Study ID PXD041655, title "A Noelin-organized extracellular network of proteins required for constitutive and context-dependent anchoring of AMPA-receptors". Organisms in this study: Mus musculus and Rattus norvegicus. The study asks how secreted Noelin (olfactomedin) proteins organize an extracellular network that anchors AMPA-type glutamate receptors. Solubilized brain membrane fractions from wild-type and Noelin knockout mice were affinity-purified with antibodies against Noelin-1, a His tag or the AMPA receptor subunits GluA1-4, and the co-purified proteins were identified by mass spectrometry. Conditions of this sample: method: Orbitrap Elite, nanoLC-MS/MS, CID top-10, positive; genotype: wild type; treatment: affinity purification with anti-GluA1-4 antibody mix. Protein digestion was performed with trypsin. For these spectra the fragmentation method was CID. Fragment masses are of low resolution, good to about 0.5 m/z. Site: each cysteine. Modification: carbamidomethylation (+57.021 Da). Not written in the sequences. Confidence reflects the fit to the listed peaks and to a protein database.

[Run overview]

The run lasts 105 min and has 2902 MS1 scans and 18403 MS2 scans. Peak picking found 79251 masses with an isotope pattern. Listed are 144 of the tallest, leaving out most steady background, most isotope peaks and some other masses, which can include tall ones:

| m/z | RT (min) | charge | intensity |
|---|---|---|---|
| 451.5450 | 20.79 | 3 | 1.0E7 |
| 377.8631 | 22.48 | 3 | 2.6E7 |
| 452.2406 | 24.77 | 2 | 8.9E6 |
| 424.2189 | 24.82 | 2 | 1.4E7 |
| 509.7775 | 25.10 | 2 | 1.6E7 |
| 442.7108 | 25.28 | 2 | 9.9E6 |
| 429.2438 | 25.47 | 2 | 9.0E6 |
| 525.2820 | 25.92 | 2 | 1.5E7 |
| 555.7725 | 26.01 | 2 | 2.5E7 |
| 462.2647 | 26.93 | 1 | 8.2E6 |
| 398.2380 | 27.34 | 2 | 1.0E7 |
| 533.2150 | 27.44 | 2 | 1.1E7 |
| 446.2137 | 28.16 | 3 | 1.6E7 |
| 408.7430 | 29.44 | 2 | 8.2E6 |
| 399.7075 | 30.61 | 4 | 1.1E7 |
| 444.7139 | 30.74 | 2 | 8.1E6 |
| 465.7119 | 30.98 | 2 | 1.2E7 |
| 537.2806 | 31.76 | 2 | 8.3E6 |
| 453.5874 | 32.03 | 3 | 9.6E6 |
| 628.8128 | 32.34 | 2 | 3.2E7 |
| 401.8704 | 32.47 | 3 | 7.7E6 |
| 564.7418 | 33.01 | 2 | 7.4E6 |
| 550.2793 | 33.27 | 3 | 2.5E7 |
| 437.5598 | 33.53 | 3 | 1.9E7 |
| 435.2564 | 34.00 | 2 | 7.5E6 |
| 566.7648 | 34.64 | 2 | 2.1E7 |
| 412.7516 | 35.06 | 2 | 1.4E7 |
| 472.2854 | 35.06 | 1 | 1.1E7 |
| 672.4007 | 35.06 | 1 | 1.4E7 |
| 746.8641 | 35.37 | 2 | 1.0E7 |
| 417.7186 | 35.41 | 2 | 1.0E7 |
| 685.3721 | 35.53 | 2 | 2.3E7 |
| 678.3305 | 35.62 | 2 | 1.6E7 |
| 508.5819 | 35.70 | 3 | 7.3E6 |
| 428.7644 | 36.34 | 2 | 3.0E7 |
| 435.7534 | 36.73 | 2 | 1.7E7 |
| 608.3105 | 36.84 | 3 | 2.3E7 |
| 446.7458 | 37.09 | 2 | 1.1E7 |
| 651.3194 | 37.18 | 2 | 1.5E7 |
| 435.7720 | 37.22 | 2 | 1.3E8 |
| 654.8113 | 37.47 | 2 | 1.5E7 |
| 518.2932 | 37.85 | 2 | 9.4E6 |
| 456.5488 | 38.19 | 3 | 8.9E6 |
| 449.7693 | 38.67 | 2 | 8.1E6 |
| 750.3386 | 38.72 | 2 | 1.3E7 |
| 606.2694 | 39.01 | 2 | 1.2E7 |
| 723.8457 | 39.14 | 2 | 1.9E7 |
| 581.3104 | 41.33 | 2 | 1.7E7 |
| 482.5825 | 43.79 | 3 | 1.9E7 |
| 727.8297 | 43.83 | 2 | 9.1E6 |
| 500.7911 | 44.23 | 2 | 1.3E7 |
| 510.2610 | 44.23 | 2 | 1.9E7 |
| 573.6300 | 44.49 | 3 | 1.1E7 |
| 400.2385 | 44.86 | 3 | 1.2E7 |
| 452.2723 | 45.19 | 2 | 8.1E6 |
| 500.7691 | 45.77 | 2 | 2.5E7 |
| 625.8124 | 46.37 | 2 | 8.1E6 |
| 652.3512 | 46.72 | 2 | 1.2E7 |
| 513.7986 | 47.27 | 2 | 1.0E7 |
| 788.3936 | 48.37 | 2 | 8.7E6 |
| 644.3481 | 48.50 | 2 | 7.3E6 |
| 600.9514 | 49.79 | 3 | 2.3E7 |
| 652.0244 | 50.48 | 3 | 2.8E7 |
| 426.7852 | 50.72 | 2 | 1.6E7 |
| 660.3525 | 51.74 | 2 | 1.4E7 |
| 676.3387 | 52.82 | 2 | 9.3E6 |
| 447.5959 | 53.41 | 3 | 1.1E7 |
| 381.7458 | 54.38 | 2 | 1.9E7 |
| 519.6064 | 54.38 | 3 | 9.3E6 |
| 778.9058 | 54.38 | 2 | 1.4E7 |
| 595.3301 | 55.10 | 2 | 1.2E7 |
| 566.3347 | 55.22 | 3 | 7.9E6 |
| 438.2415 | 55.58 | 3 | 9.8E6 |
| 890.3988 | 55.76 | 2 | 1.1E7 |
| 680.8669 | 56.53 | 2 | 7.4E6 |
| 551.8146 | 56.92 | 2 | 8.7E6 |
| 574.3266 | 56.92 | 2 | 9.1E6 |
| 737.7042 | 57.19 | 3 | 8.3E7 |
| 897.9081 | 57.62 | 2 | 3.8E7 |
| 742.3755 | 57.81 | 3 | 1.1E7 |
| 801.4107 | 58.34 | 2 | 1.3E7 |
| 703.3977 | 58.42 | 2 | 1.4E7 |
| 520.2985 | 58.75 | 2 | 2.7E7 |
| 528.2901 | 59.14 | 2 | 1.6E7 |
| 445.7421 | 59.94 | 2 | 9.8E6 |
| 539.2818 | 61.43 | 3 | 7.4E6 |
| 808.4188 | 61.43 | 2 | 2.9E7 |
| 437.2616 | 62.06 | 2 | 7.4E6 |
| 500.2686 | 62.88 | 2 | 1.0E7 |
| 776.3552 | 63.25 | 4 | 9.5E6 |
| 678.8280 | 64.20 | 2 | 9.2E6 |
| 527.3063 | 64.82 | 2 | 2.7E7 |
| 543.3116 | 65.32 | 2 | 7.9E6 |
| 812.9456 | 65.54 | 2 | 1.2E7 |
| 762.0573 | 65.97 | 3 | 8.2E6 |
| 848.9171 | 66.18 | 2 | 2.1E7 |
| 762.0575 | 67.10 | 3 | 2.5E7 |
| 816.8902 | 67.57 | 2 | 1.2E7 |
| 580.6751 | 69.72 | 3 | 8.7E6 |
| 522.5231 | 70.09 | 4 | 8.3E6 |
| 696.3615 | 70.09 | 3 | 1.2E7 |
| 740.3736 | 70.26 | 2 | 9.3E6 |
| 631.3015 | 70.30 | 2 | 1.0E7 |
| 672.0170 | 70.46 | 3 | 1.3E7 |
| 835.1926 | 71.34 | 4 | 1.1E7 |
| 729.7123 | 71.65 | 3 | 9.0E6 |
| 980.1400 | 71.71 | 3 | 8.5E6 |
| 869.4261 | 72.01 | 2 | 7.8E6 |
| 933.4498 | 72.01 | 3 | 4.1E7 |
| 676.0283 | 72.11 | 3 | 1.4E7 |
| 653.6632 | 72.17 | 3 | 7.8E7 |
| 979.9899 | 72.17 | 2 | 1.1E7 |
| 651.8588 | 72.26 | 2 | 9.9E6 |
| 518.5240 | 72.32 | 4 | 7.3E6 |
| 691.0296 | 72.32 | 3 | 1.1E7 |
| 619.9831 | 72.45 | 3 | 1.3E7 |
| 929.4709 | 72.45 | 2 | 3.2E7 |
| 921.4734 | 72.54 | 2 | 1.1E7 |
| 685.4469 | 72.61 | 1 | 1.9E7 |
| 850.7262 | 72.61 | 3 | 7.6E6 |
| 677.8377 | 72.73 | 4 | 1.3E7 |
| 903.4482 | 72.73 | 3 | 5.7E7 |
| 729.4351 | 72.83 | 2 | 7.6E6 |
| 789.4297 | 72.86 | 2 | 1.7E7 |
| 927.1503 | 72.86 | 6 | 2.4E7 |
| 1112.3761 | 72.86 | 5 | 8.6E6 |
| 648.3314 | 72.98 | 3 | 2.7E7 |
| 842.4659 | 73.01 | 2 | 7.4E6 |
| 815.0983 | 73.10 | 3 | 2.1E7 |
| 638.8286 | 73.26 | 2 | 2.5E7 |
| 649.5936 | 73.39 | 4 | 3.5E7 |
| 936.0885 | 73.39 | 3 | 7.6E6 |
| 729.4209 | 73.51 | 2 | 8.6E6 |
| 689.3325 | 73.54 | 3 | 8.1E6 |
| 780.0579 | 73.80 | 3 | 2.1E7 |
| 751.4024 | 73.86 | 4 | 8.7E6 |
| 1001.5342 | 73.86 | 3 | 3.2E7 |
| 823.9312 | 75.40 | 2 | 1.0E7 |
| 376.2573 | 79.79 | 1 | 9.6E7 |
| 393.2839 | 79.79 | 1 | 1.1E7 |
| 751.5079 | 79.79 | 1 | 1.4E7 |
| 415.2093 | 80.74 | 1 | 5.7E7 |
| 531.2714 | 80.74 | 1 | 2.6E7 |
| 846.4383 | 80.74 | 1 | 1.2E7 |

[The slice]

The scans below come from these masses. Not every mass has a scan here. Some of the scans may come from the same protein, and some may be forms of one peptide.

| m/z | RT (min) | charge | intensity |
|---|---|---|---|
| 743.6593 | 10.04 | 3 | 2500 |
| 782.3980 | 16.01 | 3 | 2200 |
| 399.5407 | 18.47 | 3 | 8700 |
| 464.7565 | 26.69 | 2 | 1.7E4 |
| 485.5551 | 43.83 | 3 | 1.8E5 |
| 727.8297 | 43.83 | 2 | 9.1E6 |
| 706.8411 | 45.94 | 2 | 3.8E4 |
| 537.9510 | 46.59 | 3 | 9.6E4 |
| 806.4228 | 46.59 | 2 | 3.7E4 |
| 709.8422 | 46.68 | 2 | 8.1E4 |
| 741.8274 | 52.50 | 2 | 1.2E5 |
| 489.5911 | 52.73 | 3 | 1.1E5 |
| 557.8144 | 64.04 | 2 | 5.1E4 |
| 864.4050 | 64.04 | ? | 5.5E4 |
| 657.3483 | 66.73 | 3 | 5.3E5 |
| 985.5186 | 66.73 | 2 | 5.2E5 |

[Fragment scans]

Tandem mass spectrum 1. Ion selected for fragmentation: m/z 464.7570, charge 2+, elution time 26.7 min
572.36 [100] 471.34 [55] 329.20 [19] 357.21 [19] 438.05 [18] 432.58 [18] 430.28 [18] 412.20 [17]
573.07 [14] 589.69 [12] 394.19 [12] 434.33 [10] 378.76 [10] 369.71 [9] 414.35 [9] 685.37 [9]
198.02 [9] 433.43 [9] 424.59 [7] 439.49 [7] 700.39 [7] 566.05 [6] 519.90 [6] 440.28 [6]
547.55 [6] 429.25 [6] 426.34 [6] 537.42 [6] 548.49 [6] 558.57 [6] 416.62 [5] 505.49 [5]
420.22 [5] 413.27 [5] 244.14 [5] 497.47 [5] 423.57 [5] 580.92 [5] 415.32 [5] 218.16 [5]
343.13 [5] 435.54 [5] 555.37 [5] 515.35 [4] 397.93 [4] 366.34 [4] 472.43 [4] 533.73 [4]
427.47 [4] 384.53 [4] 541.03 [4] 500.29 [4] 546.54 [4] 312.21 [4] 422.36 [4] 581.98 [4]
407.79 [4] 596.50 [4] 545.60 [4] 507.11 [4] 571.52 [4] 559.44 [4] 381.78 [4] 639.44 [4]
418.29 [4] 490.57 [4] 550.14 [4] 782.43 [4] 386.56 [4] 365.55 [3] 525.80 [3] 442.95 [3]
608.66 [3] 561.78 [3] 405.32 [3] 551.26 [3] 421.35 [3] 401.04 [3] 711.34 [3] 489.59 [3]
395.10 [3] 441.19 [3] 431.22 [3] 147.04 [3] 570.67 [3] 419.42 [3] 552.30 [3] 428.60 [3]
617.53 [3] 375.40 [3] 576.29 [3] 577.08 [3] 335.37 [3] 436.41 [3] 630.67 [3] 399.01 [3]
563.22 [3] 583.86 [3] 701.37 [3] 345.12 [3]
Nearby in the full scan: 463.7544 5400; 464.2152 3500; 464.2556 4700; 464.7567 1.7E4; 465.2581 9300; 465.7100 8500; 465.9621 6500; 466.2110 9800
Assignment: [Formyl]-GSAITGPVAK
Estimated confidence: favoured, 65%
Other candidates: GS[Formyl]AITGPVAK, outside chance, 25%
Positional isomers that this scan does not fully resolve.
Protein: Large ribosomal subunit protein uL14 (Rpl23, P62830)
Marked peaks, taking the likeliest candidate:
| m/z | ion |
|---|---|
| 147.04 | y(1) |
| 218.16 | y(2) |
| 244.14 | b(3) |
| 329.20 | a(4) |
| 357.21 | b(4) |
| 369.71 | y(8)-H2O 2+ |
| 378.76 | y(8) 2+ |
| 414.35 | y(4) |
| 430.28 | a(5) |
| 471.34 | y(5) |
| 472.43 | y(5) isotope |
| 515.35 | b(6) |
| 555.37 | y(6)-NH3 |
| 572.36 | y(6) |
| 685.37 | y(7) |
| 711.34 | b(8) |
| 782.43 | b(9) |

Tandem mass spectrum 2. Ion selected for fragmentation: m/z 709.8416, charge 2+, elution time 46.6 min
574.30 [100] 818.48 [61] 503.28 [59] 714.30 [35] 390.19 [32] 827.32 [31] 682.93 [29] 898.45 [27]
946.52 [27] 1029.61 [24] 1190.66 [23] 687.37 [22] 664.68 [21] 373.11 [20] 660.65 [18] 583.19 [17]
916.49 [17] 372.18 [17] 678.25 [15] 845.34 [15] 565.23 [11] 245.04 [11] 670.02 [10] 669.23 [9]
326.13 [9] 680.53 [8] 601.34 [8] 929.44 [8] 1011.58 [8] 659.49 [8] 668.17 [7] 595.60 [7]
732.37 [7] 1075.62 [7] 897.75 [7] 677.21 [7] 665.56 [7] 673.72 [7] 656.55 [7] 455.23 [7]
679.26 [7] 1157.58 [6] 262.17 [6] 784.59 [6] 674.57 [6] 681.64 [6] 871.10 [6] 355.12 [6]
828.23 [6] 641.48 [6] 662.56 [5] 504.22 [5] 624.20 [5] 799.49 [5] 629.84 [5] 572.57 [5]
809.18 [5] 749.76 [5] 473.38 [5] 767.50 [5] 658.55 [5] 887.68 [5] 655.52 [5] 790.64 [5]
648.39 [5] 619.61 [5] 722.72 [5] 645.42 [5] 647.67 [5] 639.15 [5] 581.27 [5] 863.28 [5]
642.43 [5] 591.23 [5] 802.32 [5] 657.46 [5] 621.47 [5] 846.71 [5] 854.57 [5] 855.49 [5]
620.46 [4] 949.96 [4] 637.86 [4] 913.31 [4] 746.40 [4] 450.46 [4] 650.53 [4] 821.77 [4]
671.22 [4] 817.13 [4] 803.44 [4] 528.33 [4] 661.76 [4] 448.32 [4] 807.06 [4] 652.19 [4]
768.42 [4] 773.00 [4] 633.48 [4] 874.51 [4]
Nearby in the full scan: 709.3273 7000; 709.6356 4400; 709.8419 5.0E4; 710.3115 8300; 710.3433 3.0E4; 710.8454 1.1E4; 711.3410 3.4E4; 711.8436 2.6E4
Assignment: EVDEQMLAIQN[Deamidated]K
Estimated confidence: secure, 98%
Protein: Tubulin beta-6 chain (Tubb6, Q922F4)
Marked peaks:
| m/z | ion |
|---|---|
| 245.04 | y(2)-NH3 |
| 262.17 | y(2) |
| 326.13 | b(3)-H2O |
| 372.18 | y(3)-H2O |
| 373.11 | y(3)-NH3 |
| 390.19 | y(3) |
| 455.23 | b(4)-H2O |
| 503.28 | y(4) |
| 504.22 | y(4) isotope |
| 574.30 | y(5) |
| 583.19 | b(5)-H2O |
| 601.34 | b(5) |
| 687.37 | y(6) |
| 714.30 | b(6)-H2O |
| 732.37 | b(6) |
| 818.48 | y(7) |
| 827.32 | b(7)-H2O |
| 828.23 | b(7)-H2O isotope |
| 845.34 | b(7) |
| 898.45 | b(8)-H2O |
| 916.49 | b(8) |
| 929.44 | y(8)-NH3 |
| 946.52 | y(8) |
| 1011.58 | b(9)-H2O |
| 1029.61 | b(9) |
| 1075.62 | y(9) |
| 1157.58 | b(10) |
| 1190.66 | y(10) |

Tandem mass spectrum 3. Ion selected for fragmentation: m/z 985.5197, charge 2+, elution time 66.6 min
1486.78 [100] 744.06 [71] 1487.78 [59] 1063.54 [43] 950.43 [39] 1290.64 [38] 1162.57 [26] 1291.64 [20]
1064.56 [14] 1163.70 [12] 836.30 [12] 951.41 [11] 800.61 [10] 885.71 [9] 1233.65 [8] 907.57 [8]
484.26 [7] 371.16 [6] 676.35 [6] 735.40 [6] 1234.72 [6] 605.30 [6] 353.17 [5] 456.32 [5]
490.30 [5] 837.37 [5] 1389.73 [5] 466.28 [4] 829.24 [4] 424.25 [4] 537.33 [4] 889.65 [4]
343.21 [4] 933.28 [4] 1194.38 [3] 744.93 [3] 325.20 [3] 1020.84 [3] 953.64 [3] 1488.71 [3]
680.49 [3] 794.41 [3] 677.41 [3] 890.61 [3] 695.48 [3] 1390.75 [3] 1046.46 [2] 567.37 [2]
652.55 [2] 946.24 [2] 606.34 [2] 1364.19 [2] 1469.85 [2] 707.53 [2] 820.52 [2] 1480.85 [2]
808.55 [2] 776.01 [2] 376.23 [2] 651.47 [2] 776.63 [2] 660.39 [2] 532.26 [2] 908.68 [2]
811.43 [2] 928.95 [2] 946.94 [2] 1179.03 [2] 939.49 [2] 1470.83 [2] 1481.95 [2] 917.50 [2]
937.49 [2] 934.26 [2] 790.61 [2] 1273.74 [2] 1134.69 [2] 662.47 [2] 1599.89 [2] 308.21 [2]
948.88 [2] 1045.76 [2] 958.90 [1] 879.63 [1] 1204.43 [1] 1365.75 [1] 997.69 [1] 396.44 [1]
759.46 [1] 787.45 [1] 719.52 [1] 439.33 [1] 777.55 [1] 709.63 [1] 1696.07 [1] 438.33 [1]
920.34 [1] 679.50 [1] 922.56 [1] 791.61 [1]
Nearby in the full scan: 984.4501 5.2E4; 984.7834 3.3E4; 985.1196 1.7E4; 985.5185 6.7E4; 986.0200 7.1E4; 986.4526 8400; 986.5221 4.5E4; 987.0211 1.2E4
Assignment: ISLGLPVGAVINCADNTGAK
Estimated confidence: secure, 99%
Protein: Large ribosomal subunit protein uL14 (Rpl23, P62830)
Marked peaks:
| m/z | ion |
|---|---|
| 343.21 | a(4) |
| 353.17 | b(4)-H2O |
| 371.16 | b(4) |
| 376.23 | y(4) |
| 456.32 | a(5) |
| 466.28 | b(5)-H2O |
| 484.26 | b(5) |
| 490.30 | y(5) |
| 605.30 | y(6) |
| 606.34 | y(6) isotope |
| 652.55 | a(7) |
| 676.35 | y(7) |
| 677.41 | y(7) isotope |
| 680.49 | b(7) |
| 695.48 | y(14) 2+ |
| 744.06 | y(15) 2+ |
| 800.61 | y(16) 2+ |
| 808.55 | b(9) |
| 836.30 | y(8) |
| 837.37 | y(8) isotope |
| 885.71 | y(18) 2+ |
| 889.65 | b(10)-H2O |
| 890.61 | b(10)-H2O isotope |
| 907.57 | b(10) |
| 908.68 | b(10) isotope |
| 950.43 | y(9) |
| 951.41 | y(9) isotope |
| 1046.46 | y(10)-NH3 |
| 1063.54 | y(10) |
| 1064.56 | y(10) isotope |
| 1134.69 | b(12) |
| 1162.57 | y(11) |
| 1163.70 | y(11) isotope |
| 1233.65 | y(12) |
| 1234.72 | y(12) isotope |
| 1290.64 | y(13) |
| 1291.64 | y(13) isotope |
| 1365.75 | b(14) |
| 1389.73 | y(14) |
| 1390.75 | y(14) isotope |
| 1480.85 | b(15) |
| 1481.95 | b(15) isotope |
| 1486.78 | y(15) |
| 1487.78 | y(15) isotope |

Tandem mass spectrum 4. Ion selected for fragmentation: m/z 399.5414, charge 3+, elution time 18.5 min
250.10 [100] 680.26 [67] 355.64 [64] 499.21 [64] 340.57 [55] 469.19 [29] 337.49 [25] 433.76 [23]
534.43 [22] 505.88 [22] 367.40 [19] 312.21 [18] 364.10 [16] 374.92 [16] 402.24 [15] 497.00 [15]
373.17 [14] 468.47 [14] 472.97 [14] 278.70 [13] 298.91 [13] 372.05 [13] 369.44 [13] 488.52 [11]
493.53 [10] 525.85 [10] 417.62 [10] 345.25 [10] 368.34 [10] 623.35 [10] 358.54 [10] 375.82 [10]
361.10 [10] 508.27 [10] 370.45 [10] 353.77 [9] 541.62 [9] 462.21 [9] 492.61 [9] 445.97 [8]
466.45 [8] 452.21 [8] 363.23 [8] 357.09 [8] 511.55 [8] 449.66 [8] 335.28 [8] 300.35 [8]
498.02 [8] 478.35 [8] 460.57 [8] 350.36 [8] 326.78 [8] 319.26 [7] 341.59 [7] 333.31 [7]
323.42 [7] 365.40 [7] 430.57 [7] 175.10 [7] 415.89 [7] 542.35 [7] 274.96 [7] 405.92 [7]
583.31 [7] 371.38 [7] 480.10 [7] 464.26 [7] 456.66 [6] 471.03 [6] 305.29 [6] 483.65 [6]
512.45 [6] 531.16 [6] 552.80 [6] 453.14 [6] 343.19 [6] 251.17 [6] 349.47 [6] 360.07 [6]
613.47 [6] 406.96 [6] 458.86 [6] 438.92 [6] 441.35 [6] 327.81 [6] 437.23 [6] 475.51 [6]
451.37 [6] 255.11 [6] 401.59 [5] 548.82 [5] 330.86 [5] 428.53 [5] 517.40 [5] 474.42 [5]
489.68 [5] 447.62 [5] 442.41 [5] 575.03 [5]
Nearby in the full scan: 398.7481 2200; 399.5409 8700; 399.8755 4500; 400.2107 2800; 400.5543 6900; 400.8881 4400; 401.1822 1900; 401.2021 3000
Assignment: EGGSRPGGPGGIR
Estimated confidence: secure, 99%
Protein: Gamma-aminobutyric acid receptor subunit delta (Gabrd, P22933)
Marked peaks:
| m/z | ion |
|---|---|
| 175.10 | y(1) |
| 250.10 | y(5) 2+ |
| 278.70 | y(6) 2+ |
| 340.57 | b(8)-H2O 2+ |
| 345.25 | y(3) |
| 355.64 | y(8) 2+ |
| 402.24 | y(4) |
| 433.76 | y(9) 2+ |
| 499.21 | y(5) |
| 505.88 | y(11) 2+ |
| 534.43 | y(12) 2+ |

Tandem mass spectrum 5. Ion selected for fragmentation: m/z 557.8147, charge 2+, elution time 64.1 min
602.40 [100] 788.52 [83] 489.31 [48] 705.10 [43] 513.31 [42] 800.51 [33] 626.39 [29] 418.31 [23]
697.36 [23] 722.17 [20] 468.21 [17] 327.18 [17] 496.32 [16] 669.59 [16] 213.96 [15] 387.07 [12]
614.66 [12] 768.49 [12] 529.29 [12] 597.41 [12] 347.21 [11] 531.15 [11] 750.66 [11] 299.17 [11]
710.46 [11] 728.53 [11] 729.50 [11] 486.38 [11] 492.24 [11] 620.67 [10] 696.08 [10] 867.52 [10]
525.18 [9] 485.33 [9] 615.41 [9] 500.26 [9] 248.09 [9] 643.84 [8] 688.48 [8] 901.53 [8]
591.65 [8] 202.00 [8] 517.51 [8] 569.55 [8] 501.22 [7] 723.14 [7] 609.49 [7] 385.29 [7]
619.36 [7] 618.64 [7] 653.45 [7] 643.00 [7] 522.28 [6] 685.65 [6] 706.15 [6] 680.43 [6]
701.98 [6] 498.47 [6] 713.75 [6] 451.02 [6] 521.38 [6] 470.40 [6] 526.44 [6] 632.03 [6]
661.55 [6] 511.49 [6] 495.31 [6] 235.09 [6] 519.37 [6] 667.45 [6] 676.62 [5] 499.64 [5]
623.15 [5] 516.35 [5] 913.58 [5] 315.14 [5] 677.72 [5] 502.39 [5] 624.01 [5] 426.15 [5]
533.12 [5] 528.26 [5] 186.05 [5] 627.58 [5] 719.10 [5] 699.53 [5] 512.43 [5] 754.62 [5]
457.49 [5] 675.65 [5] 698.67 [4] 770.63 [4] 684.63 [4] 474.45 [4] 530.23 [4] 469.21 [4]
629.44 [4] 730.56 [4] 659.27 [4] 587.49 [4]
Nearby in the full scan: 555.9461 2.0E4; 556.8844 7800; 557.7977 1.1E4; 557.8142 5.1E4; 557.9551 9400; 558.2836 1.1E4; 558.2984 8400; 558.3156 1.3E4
Assignment: [Formyl]-SFHILAVATK
Estimated confidence: uncertain, 45%
Other candidates: S[Formyl]FHILAVATK, uncertain, 40%
Positional isomers that this scan does not fully resolve.
Protein: Nucleoporin SEH1 (Seh1l, Q8R2U0)
Marked peaks, taking the likeliest candidate:
| m/z | ion |
|---|---|
| 235.09 | a(2) |
| 248.09 | y(2) |
| 418.31 | y(4) |
| 485.33 | a(4) |
| 489.31 | y(5) |
| 495.31 | b(4)-H2O |
| 513.31 | b(4) |
| 602.40 | y(6) |
| 626.39 | b(5) |
| 627.58 | b(5) isotope |
| 697.36 | b(6) |
| 768.49 | a(7) |
| 867.52 | b(8) |

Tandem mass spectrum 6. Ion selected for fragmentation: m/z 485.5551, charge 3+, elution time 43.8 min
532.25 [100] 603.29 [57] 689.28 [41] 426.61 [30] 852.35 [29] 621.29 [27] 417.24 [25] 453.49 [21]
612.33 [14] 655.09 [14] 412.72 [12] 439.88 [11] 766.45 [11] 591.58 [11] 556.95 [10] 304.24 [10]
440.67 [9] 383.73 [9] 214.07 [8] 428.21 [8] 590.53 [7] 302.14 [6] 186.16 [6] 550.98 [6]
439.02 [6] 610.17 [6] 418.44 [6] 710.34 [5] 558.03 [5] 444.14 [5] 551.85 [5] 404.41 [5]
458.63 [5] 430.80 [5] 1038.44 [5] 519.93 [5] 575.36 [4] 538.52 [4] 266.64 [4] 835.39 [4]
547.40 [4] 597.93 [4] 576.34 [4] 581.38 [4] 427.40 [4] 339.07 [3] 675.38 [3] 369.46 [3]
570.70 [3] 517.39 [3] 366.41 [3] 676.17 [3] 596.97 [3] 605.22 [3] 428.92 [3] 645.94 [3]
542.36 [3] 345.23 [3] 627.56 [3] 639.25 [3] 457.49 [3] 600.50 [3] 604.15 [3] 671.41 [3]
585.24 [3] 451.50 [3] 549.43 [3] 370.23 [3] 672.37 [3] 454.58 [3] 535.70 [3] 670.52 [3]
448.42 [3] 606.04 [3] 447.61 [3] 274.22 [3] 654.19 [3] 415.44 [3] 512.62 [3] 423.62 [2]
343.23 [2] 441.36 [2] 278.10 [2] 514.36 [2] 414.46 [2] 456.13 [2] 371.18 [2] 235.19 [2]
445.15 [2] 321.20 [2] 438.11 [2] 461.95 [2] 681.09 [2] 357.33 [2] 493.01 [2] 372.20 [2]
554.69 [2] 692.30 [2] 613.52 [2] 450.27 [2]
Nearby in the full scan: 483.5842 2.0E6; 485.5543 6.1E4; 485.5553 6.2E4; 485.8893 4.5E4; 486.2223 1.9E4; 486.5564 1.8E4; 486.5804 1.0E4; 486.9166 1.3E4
Assignment: NVETMNYADIER
Estimated confidence: secure, 99%
Protein: Dihydrolipoyllysine-residue succinyltransferase component of 2-oxoglutarate dehydrogenase complex, mitochondrial (Dlst, Q9D2G2)
Marked peaks:
| m/z | ion |
|---|---|
| 186.16 | a(2) |
| 214.07 | b(2) |
| 304.24 | y(2) |
| 343.23 | b(3) |
| 383.73 | y(6) 2+ |
| 417.24 | y(3) |
| 418.44 | y(3) isotope |
| 426.61 | b(7) 2+ |
| 444.14 | b(4) |
| 532.25 | y(4) |
| 556.95 | y(9) 2+ |
| 585.24 | y(5)-H2O |
| 603.29 | y(5) |
| 604.15 | y(5) isotope |
| 612.33 | y(10)-H2O 2+ |
| 621.29 | y(10) 2+ |
| 689.28 | b(6) |
| 766.45 | y(6) |
| 852.35 | b(7) |
| 1038.44 | b(9) |

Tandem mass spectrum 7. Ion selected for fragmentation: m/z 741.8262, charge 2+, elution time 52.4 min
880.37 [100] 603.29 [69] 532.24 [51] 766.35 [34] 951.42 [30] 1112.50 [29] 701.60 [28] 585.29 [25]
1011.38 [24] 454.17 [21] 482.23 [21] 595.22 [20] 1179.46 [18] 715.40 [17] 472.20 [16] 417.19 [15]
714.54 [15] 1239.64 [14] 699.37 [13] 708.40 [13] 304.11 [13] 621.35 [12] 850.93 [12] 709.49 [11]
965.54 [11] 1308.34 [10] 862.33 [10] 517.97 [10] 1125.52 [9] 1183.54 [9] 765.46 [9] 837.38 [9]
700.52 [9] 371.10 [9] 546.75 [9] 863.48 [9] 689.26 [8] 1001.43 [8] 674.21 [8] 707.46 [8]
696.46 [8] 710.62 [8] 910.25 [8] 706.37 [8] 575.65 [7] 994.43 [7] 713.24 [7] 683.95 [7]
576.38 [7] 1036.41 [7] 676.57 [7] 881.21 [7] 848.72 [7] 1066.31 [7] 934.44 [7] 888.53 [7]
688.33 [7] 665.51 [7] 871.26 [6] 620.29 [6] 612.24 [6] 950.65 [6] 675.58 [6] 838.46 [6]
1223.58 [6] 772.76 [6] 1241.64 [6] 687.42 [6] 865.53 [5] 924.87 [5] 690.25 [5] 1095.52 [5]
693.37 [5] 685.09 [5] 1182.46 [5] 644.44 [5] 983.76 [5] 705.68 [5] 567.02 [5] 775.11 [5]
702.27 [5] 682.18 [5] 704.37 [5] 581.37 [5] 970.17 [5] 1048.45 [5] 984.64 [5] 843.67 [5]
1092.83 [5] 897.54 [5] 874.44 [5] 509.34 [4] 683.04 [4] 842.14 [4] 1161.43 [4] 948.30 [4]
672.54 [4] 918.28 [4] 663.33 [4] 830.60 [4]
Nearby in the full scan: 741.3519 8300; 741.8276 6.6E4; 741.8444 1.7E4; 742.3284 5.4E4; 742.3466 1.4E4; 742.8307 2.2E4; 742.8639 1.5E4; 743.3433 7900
Compared with scan 6, this peptide measures about 27.99 Da heavier. Recurring here: that scan's y(2), y(3), y(4), y(5), y(6) and y(10) 2+. Shifted by that mass: that scan's b(3) to 371.10, b(4) to 472.20, b(9) to 1066.31.
Assignment: [Formyl]-NVETMNYADIER
Estimated confidence: probable, 90%
Protein: Dihydrolipoyllysine-residue succinyltransferase component of 2-oxoglutarate dehydrogenase complex, mitochondrial (Dlst, Q9D2G2)
Marked peaks:
| m/z | ion |
|---|---|
| 304.11 | y(2) |
| 371.10 | b(3) |
| 417.19 | y(3) |
| 454.17 | b(4)-H2O |
| 472.20 | b(4) |
| 532.24 | y(4) |
| 585.29 | y(5)-H2O or b(5)-H2O |
| 603.29 | y(5) |
| 621.35 | y(10) 2+ |
| 689.26 | a(6) |
| 766.35 | y(6) |
| 862.33 | b(7)-H2O |
| 880.37 | y(7) |
| 881.21 | y(7) isotope |
| 951.42 | b(8) |
| 994.43 | y(8)-NH3 |
| 1011.38 | y(8) |
| 1048.45 | b(9)-H2O |
| 1066.31 | b(9) |
| 1095.52 | y(9)-NH3 |
| 1112.50 | y(9) |
| 1161.43 | b(10)-H2O |
| 1179.46 | b(10) |
| 1223.58 | y(10)-H2O |

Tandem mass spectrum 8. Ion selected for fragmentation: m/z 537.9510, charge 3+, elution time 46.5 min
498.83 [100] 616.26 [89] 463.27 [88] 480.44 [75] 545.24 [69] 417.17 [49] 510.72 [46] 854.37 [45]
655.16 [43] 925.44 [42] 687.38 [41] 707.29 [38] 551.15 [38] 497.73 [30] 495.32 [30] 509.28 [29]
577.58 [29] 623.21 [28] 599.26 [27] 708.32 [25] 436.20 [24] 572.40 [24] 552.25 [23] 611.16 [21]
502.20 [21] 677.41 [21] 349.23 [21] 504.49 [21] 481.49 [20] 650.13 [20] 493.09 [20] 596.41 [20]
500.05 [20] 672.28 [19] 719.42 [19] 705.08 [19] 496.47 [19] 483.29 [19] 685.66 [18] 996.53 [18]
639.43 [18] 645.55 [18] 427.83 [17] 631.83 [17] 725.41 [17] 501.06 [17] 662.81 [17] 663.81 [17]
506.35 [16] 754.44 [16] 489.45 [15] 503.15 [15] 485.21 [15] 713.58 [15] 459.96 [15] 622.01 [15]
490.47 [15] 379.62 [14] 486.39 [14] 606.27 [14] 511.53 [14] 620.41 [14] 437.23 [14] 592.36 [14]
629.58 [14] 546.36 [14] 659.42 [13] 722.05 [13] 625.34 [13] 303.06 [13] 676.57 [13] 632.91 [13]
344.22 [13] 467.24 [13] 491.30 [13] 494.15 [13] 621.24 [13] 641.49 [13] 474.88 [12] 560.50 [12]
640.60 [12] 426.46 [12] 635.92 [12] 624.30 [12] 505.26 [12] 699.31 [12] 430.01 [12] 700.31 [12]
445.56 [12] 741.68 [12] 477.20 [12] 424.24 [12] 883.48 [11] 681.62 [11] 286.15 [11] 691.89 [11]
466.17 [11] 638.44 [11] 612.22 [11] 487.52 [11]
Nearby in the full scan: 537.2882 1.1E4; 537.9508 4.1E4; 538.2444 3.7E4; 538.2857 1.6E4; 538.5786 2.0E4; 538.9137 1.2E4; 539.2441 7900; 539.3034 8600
Assignment: LQLQLEEAAAQNQR
Estimated confidence: secure, 99%
Protein: RUN domain-containing protein 3A (Rundc3a, O08576)
Marked peaks:
| m/z | ion |
|---|---|
| 286.15 | y(2)-NH3 |
| 303.06 | y(2) |
| 379.62 | y(7) 2+ |
| 417.17 | y(3) |
| 427.83 | b(7) 2+ |
| 463.27 | b(8) 2+ |
| 466.17 | b(4)-NH3 |
| 483.29 | b(4) |
| 498.83 | b(9) 2+ |
| 545.24 | y(4) |
| 546.36 | y(4) isotope |
| 596.41 | b(5) |
| 599.26 | y(5)-NH3 |
| 616.26 | y(5) |
| 655.16 | b(12) 2+ |
| 687.38 | y(6) |
| 719.42 | b(13) 2+ |
| 725.41 | b(6) |
| 854.37 | b(7) |
| 925.44 | b(8) |
| 996.53 | b(9) |

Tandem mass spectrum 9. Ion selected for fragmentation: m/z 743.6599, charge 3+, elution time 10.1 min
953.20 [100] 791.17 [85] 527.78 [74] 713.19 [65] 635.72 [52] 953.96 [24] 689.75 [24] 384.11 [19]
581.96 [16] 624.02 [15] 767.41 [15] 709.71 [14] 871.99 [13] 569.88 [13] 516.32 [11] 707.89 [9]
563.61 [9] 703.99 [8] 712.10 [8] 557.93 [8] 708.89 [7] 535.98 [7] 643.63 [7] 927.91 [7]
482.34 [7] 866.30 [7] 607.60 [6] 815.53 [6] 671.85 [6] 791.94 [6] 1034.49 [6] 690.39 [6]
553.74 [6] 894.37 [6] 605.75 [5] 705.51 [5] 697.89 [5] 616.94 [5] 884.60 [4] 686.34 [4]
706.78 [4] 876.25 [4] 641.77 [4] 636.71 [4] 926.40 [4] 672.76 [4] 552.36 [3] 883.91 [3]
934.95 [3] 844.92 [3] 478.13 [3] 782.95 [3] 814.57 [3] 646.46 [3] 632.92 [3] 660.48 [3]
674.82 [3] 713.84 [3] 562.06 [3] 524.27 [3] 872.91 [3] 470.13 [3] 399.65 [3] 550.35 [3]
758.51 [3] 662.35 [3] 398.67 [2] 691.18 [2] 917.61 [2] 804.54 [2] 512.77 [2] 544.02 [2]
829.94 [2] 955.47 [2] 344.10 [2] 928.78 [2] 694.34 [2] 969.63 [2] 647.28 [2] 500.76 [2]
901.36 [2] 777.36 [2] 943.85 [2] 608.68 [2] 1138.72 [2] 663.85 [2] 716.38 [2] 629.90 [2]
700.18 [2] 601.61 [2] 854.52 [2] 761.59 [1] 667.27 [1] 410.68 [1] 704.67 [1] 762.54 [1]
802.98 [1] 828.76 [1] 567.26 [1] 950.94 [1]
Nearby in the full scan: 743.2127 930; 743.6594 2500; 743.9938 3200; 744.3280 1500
Assignment: no reliable match

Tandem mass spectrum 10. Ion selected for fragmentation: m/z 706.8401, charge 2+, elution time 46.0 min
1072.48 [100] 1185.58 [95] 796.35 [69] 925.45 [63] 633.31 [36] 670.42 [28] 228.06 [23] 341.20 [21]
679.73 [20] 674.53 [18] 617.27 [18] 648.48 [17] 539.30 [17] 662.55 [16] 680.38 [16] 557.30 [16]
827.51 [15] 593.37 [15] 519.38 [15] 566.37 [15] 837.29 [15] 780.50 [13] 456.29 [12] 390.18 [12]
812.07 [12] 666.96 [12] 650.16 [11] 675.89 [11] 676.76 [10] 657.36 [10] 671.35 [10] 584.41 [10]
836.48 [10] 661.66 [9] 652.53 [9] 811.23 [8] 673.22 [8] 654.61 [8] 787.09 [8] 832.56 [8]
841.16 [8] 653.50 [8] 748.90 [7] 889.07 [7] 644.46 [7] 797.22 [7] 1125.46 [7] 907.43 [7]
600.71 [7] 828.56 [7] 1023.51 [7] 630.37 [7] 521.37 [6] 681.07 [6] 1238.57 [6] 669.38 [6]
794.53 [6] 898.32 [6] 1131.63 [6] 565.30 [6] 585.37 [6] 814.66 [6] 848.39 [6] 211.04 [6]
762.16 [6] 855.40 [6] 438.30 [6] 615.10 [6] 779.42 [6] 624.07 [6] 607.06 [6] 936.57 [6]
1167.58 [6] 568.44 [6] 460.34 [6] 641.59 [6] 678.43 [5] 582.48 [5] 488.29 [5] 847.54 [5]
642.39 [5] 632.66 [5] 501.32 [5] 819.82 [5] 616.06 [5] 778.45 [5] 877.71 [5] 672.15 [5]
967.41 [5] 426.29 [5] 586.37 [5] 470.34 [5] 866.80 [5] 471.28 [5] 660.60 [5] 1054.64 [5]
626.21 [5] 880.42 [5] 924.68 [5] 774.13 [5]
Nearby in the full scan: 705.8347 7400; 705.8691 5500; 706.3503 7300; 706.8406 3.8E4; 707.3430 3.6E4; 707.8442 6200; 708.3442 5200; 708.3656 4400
Assignment: VQIFEYNENTR
Estimated confidence: secure, 99%
Protein: Nucleoporin SEH1 (Seh1l, Q8R2U0)
Marked peaks:
| m/z | ion |
|---|---|
| 211.04 | b(2)-NH3 |
| 228.06 | b(2) |
| 341.20 | b(3) |
| 390.18 | y(3) |
| 460.34 | a(4) |
| 470.34 | b(4)-H2O |
| 488.29 | b(4) |
| 501.32 | y(4)-H2O |
| 519.38 | y(4) |
| 584.41 | y(9)-H2O 2+ |
| 593.37 | y(9) 2+ |
| 617.27 | b(5) |
| 633.31 | y(5) |
| 648.48 | y(10)-H2O 2+ |
| 657.36 | y(10) 2+ |
| 778.45 | y(6)-H2O |
| 779.42 | y(6)-NH3 |
| 780.50 | b(6) |
| 796.35 | y(6) |
| 797.22 | y(6) isotope |
| 907.43 | y(7)-H2O |
| 925.45 | y(7) |
| 1023.51 | b(8) |
| 1072.48 | y(8) |
| 1167.58 | y(9)-H2O |
| 1185.58 | y(9) |
| 1238.57 | b(10) |

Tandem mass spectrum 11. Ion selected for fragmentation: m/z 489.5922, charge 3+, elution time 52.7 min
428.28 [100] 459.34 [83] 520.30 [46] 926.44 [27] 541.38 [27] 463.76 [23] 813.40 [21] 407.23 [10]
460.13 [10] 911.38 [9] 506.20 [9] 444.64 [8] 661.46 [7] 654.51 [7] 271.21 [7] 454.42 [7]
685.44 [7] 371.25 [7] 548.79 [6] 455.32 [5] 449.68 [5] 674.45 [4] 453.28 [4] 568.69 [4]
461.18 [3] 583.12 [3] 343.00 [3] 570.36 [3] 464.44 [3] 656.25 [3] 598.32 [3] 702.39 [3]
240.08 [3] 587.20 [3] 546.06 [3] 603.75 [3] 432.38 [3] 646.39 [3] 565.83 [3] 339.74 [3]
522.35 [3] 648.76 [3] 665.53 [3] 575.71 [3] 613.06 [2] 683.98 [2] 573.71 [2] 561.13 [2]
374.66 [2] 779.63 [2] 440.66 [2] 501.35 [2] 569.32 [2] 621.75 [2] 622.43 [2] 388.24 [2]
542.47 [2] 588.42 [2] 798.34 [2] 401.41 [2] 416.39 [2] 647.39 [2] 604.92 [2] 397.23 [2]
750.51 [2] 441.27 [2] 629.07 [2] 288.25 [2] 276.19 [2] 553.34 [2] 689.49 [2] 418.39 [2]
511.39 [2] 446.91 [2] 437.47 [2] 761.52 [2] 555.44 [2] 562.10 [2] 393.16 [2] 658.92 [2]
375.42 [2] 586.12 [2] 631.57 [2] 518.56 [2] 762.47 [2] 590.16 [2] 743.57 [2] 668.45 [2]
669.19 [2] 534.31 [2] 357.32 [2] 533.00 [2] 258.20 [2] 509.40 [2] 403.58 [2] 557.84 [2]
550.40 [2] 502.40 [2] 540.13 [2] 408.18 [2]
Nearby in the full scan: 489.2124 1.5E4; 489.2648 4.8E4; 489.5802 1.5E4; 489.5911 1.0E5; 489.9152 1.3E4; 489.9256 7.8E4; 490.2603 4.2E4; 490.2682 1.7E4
Assignment: QDLALQDAAHKTR
Estimated confidence: uncertain, 50%
Other candidates: something unlisted, uncertain, 50%
Protein: Disrupted in schizophrenia 1 homolog (Disc1, Q811T9), if the peptide is right
Marked peaks:
| m/z | ion |
|---|---|
| 276.19 | y(2) |
| 428.28 | b(4) or b(8) 2+ |
| 463.76 | y(8) 2+ or b(9) 2+ |
| 520.30 | y(9) 2+ |
| 541.38 | y(4) or b(5) |
| 926.44 | y(8) or b(9) |

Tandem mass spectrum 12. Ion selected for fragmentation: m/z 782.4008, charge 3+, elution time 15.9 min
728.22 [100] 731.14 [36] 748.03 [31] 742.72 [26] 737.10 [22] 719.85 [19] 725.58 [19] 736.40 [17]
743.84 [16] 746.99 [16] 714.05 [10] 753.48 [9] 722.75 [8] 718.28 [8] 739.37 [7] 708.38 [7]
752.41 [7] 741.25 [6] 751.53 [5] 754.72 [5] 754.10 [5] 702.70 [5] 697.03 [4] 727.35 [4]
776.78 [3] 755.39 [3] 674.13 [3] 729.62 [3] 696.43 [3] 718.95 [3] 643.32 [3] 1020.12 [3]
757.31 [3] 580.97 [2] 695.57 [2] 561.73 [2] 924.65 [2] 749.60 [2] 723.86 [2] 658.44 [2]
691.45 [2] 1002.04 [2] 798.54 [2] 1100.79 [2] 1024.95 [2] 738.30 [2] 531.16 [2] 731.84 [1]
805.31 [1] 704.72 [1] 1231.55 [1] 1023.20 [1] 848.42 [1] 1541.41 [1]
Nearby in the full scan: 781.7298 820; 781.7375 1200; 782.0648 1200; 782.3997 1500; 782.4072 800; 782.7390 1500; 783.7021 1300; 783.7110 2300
Assignment: unassigned

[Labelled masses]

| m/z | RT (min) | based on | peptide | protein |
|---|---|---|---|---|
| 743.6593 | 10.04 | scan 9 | no label | - |
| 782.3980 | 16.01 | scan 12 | no label | - |
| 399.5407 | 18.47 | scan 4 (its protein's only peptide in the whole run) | EGGSRPGGPGGIR | Gabrd (rests on one peptide) |
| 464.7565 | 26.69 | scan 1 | [Formyl]-GSAITGPVAK (site uncertain) | Rpl23 |
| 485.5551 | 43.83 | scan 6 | NVETMNYADIER | Dlst |
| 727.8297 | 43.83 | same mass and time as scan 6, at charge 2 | NVETMNYADIER | Dlst |
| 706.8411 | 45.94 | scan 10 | VQIFEYNENTR | Seh1l |
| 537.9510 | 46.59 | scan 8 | LQLQLEEAAAQNQR | Rundc3a |
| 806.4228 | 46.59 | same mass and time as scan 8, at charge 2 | LQLQLEEAAAQNQR | Rundc3a |
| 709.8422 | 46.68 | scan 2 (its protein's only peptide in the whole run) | EVDEQMLAIQN[Deamidated]K | Tubb6 (rests on one peptide) |
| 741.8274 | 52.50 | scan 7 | [Formyl]-NVETMNYADIER | Dlst |
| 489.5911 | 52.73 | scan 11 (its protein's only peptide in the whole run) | QDLALQDAAHKTR (uncertain) | Disc1, if the peptide is right (rests on one peptide) |
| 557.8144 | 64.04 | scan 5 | [Formyl]-SFHILAVATK (site uncertain) | Seh1l |
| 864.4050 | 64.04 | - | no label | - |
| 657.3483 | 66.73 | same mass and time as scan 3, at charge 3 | ISLGLPVGAVINCADNTGAK | Rpl23 |
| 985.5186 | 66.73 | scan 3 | ISLGLPVGAVINCADNTGAK | Rpl23 |

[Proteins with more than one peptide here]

- Scans 1 and 3: 2 peptides of Large ribosomal subunit protein uL14 (Rpl23, P62830). These scans cover residues 16-35 and 114-123 of its 140 residues.
- Scans 5 and 10: 2 peptides of Nucleoporin SEH1 (Seh1l, Q8R2U0). These scans cover residues 197-207 and 234-243 of its 360 residues.